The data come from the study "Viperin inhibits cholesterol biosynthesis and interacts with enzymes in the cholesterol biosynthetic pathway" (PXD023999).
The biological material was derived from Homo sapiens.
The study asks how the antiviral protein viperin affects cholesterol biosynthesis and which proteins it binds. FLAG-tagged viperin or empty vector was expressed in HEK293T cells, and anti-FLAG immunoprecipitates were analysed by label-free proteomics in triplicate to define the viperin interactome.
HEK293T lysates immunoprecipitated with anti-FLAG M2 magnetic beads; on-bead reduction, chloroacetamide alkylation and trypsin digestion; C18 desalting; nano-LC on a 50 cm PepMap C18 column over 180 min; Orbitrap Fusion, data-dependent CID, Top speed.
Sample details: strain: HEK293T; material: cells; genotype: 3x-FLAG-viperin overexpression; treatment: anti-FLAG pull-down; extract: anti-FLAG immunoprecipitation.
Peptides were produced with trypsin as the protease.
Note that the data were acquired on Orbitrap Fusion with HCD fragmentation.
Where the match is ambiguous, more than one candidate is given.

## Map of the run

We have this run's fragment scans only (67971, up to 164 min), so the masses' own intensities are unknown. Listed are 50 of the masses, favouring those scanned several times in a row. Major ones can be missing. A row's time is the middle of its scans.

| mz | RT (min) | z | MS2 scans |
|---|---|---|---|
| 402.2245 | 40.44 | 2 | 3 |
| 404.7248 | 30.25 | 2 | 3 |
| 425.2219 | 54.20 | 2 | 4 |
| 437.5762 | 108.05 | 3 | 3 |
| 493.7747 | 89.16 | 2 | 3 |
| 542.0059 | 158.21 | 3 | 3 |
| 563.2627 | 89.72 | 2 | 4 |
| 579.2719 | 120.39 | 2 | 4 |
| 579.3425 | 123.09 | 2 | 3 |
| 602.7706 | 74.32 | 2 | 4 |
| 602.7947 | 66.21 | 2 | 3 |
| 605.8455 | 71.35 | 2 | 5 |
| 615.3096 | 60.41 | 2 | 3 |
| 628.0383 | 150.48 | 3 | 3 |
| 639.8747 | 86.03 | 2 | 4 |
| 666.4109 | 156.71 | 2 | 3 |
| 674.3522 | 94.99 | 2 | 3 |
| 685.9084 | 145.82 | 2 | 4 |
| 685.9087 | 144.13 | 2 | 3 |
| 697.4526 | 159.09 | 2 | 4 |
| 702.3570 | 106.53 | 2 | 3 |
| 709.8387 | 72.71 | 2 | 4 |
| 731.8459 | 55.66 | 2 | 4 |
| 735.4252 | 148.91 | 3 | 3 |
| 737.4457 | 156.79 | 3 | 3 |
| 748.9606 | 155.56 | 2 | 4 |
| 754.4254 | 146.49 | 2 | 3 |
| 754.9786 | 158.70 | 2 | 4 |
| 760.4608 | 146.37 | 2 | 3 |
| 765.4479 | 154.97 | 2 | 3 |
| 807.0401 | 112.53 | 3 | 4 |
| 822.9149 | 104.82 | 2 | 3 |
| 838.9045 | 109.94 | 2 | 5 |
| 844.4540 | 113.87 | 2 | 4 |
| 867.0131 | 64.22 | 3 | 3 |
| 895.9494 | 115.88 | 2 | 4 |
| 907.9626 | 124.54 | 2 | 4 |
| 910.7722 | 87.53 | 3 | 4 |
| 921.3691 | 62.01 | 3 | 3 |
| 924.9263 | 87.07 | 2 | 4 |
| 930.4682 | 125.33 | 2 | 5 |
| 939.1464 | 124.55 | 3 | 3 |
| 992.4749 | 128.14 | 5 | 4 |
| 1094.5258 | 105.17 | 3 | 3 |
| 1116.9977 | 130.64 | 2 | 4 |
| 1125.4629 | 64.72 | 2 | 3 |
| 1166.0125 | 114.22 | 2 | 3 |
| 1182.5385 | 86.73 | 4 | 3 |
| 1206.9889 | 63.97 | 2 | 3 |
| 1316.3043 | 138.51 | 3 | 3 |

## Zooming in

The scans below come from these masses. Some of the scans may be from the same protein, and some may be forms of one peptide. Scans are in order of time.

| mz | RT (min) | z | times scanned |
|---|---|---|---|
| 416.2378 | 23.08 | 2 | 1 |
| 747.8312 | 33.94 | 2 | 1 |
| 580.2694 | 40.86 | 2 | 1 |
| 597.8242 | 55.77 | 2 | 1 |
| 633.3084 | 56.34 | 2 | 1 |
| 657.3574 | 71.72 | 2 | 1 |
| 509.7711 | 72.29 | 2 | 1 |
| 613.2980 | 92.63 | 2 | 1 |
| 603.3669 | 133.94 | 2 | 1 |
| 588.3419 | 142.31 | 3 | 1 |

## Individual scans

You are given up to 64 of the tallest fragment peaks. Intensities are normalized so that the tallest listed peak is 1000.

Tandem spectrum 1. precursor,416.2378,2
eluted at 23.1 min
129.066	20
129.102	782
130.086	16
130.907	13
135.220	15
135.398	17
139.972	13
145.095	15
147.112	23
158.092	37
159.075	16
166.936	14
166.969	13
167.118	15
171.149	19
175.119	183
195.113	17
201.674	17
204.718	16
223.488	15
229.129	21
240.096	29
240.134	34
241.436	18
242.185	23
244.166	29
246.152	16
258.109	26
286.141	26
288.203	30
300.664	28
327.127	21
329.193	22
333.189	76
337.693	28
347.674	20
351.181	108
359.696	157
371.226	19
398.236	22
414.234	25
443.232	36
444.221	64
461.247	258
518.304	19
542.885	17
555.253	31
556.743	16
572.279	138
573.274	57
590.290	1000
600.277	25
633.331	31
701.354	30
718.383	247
Assignment: IKEQSAR
Probability: 0.99
Matched peaks: 158.092 y1-NH3, 159.075 internal SA, 175.119 y1, 229.129 y2-NH3, 240.096 internal EQ-H2O, 242.185 b2, 258.109 internal EQ, 333.189 y3, 351.181 y6-NH3 2+, 359.696 y6 2+, 371.226 b3, 443.232 y4-H2O, 444.221 y4-NH3, 461.247 y4, 572.279 y5-H2O, 590.290 y5, 701.354 y6-NH3, 718.383 y6

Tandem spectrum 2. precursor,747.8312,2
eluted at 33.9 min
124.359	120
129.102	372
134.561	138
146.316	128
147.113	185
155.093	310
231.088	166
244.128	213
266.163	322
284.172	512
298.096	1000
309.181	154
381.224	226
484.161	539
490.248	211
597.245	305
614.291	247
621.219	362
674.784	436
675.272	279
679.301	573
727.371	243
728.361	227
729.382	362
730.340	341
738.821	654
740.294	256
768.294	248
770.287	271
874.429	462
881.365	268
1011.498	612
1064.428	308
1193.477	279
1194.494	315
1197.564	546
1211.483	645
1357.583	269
Assignment: HC(+57.02)ADHFLNSEHK
Probability: 0.99
Matched peaks: 129.102 y1-H2O, 147.113 y1, 266.163 y2-H2O, 284.172 y2, 298.096 b2, 484.161 b4, 597.245 b10-H2O 2+, 614.291 y5, 621.219 b5, 674.784 b11 2+, 679.301 y11 2+, 727.371 y6, 738.821 prec-H2O 2+, 740.294 a6, 768.294 b6, 881.365 b7, 1011.498 y8, 1064.428 b9-H2O, 1193.477 b10-H2O, 1197.564 y10, 1211.483 b10, 1357.583 y11

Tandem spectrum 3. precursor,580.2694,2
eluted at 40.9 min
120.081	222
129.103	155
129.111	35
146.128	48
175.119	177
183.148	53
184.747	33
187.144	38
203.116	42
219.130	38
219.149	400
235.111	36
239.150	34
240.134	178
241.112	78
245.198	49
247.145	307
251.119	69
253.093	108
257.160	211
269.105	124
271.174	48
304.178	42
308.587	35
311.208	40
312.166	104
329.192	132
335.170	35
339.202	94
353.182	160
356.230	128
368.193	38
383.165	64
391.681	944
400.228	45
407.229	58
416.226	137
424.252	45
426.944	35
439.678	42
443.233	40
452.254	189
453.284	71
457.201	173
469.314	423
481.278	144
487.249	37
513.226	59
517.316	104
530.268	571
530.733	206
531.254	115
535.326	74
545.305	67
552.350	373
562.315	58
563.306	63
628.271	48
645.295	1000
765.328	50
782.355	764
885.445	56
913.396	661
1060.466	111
Assignment: VFMHDNSPGR
Probability: 0.99
Matched peaks: 120.081 immonium F, 175.119 y1, 219.149 a2, 241.112 internal MH-CO, 247.145 b2, 253.093 internal HD, 269.105 internal MH, 312.166 y3-NH3, 329.192 y3, 383.165 y7-NH3 2+, 391.681 y7 2+, 416.226 y4, 457.201 y8 2+, 530.268 y5, 530.733 y9 2+, 628.271 y6-NH3, 645.295 y6, 765.328 y7-NH3, 782.355 y7, 913.396 y8, 1060.466 y9

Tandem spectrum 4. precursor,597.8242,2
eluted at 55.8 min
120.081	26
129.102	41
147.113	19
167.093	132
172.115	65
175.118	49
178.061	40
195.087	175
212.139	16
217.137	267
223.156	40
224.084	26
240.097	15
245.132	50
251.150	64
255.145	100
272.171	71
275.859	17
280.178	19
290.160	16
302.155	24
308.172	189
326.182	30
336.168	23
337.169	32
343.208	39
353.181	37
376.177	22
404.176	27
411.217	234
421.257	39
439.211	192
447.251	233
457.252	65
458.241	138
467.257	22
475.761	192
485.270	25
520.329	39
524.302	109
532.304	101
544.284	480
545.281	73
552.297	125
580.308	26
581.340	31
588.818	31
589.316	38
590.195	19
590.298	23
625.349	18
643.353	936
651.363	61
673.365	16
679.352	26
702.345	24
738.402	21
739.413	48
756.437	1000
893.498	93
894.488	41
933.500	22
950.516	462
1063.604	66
Assignment: MLGHLVSNAPR
Probability: 0.99
Matched peaks: 167.093 internal GH-CO, 175.118 y1, 195.087 internal GH, 217.137 a2, 223.156 internal HL-CO, 245.132 b2, 251.150 internal HL, 255.145 y2-NH3, 272.171 y2, 302.155 b3, 308.172 internal LGH, 326.182 b6 2+, 343.208 y3, 411.217 a4, 421.257 internal LGHL, 439.211 b4, 447.251 y8 2+, 457.252 y4, 475.761 y9 2+, 524.302 a5, 532.304 y10 2+, 544.284 y5, 552.297 b5, 588.818 prec-H2O 2+, 589.316 prec-NH3 2+, 625.349 y6-H2O, 643.353 y6, 651.363 b6, 738.402 b7, 739.413 y7-NH3, 756.437 y7, 893.498 y8, 933.500 y9-NH3, 950.516 y9, 1063.604 y10

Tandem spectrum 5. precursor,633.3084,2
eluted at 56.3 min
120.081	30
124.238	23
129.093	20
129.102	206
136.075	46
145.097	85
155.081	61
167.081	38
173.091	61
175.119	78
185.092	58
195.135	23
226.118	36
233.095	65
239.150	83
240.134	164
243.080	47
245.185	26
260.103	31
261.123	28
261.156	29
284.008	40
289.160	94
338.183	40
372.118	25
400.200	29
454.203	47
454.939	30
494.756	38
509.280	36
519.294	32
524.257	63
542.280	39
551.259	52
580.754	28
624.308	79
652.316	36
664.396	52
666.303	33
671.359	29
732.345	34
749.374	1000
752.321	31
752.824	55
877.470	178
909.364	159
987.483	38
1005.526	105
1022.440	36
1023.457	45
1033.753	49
Assignment: EMQKPQWYR
Probability: 0.99
Matched peaks: 136.075 immonium Y, 175.119 y1, 226.118 internal PQ, 233.095 a2, 243.080 b2-H2O, 338.183 y2, 372.118 b3-NH3, 494.756 y7-NH3 2+, 524.257 y3, 624.308 prec-H2O 2+, 652.316 y4, 732.345 y5-NH3, 749.374 y5, 877.470 y6, 1005.526 y7

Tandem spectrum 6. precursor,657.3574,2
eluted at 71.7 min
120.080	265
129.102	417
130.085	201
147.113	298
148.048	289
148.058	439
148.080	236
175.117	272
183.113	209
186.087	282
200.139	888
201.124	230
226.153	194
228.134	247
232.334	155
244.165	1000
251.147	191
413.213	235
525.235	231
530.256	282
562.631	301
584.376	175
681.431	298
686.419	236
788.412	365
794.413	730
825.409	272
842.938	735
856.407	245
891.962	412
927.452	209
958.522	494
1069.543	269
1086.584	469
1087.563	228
Assignment: NLQGINESTIPK
Probability: 0.99
Matched peaks: 129.102 y1-H2O, 130.085 y1-NH3, 147.113 y1, 200.139 a2, 226.153 y2-H2O, 228.134 b2, 244.165 y2, 413.213 b4, 788.412 y7, 856.407 b8, 958.522 y9, 1069.543 y10-NH3, 1086.584 y10

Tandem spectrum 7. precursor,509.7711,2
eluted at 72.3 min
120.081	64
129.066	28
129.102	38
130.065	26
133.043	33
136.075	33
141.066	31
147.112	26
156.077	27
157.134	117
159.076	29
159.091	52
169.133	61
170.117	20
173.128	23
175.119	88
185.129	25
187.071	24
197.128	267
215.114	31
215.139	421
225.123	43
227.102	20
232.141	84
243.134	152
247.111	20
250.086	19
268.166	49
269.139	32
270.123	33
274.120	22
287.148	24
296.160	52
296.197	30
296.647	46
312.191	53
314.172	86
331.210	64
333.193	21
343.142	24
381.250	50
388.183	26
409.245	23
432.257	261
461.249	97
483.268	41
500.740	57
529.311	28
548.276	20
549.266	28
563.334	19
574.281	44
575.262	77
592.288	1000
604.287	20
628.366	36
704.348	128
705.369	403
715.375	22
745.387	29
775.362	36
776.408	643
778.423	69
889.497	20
Assignment: ELAIC(+57.02)TVGR
Probability: 0.99
Matched peaks: 133.043 immonium C(cam), 157.134 internal LA-CO, 175.119 y1, 185.129 internal LA, 215.114 y2-NH3, 215.139 a2, 225.123 b2-H2O, 232.141 y2, 243.134 b2, 274.120 internal IC(+57.02), 296.160 b3-H2O, 296.647 y5 2+, 314.172 b3, 331.210 y3, 409.245 b4-H2O, 432.257 y4, 574.281 y5-H2O, 575.262 y5-NH3, 592.288 y5, 705.369 y6, 776.408 y7, 889.497 y8

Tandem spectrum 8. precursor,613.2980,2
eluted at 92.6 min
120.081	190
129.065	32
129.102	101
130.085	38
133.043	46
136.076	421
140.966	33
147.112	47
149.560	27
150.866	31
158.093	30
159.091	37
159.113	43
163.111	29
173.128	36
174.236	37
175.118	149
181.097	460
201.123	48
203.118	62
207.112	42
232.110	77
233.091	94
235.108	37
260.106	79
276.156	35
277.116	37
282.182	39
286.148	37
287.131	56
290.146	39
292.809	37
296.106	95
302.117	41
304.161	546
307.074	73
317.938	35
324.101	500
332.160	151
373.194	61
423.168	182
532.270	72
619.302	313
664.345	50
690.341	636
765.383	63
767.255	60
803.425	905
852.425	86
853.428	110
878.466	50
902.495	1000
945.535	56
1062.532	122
Assignment: YC(+57.02)VLASLDER
Probability: 0.99
Matched peaks: 133.043 immonium C(cam), 136.076 immonium Y, 158.093 y1-NH3, 173.128 internal SL-CO, 175.118 y1, 201.123 internal SL, 232.110 internal C(+57.02)V-CO, 260.106 internal C(+57.02)V, 286.148 y2-H2O, 287.131 y2-NH3, 296.106 a2, 304.161 y2, 324.101 b2, 423.168 b3, 532.270 y4, 619.302 y5, 690.341 y6, 803.425 y7, 902.495 y8, 1062.532 y9

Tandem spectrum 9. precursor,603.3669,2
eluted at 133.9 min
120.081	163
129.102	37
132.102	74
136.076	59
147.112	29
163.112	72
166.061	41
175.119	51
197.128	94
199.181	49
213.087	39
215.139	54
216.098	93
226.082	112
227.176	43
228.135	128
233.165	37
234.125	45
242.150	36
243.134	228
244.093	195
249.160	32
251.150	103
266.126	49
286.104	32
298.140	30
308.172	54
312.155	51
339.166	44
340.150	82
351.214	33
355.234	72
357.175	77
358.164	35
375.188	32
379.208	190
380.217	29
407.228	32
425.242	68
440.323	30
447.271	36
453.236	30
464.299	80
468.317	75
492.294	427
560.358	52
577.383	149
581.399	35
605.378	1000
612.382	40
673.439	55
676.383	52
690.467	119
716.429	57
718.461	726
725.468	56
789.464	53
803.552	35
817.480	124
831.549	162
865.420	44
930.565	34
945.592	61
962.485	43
Assignment: IHGALLILNEL
Probability: 0.99
Matched peaks: 132.102 y1, 199.181 internal LL-CO, 216.098 internal NE-CO, 226.082 internal NE-H2O, 227.176 internal LL, 228.135 internal LN, 242.150 internal GAL, 243.134 y2-H2O, 244.093 internal NE, 251.150 b2, 266.126 internal HGA, 308.172 b3, 351.214 a4, 355.234 internal GALL, 357.175 y3-H2O, 358.164 y3-NH3, 375.188 y3, 379.208 b4, 464.299 a5, 492.294 b5, 577.383 a6, 605.378 b6, 690.467 a7, 718.461 b7, 803.552 a8, 831.549 b8, 945.592 b9

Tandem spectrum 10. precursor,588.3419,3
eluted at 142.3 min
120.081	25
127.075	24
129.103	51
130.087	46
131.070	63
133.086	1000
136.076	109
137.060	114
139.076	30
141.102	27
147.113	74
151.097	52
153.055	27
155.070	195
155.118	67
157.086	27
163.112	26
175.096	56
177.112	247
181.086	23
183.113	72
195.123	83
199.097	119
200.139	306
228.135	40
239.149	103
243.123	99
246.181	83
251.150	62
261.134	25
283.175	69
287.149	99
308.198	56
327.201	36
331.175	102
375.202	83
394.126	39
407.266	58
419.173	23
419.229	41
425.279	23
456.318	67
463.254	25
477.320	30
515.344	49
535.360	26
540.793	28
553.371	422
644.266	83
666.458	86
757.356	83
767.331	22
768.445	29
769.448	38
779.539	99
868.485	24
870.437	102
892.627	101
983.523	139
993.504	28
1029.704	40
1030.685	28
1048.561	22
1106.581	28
Assignment: NLDDYLHLLLPPIVK
Probability: 0.99
Matched peaks: 129.103 y1-H2O, 130.087 y1-NH3, 136.076 immonium Y, 147.113 y1, 200.139 a2, 228.135 b2, 246.181 y2, 308.198 internal LPP, 394.126 internal DDY, 407.266 internal PPIV, 456.318 y4, 477.320 internal LHLL, 515.344 y9 2+, 553.371 y5, 666.458 y6, 768.445 y13 2+, 779.539 y7, 892.627 y8

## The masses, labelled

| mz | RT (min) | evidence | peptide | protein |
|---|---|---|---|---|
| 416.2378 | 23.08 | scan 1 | IKEQSAR | MTOR |
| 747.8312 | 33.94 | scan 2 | HC(+57.02)ADHFLNSEHK | MTOR |
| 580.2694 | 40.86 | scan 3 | VFMHDNSPGR | MTOR |
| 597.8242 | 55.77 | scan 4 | MLGHLVSNAPR | MTOR |
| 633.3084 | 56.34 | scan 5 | EMQKPQWYR | MTOR |
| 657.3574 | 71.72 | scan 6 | NLQGINESTIPK | MTOR |
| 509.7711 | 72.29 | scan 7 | ELAIC(+57.02)TVGR | MTOR |
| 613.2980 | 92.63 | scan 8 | YC(+57.02)VLASLDER | MTOR |
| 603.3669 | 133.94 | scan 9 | IHGALLILNEL | MTOR |
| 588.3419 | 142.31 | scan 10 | NLDDYLHLLLPPIVK | MTOR |

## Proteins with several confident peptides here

- Scans 1, 2, 3, 4, 5, 6, 7, 8, 9 and 10: 10 peptides of Serine/threonine-protein kinase mTOR (MTOR, P42345). These scans cover residues 227-235, 261-271, 605-616, 673-682, 709-717, 749-766, 1081-1090, 1106-1120 and 1760-1771 of its 2549 residues.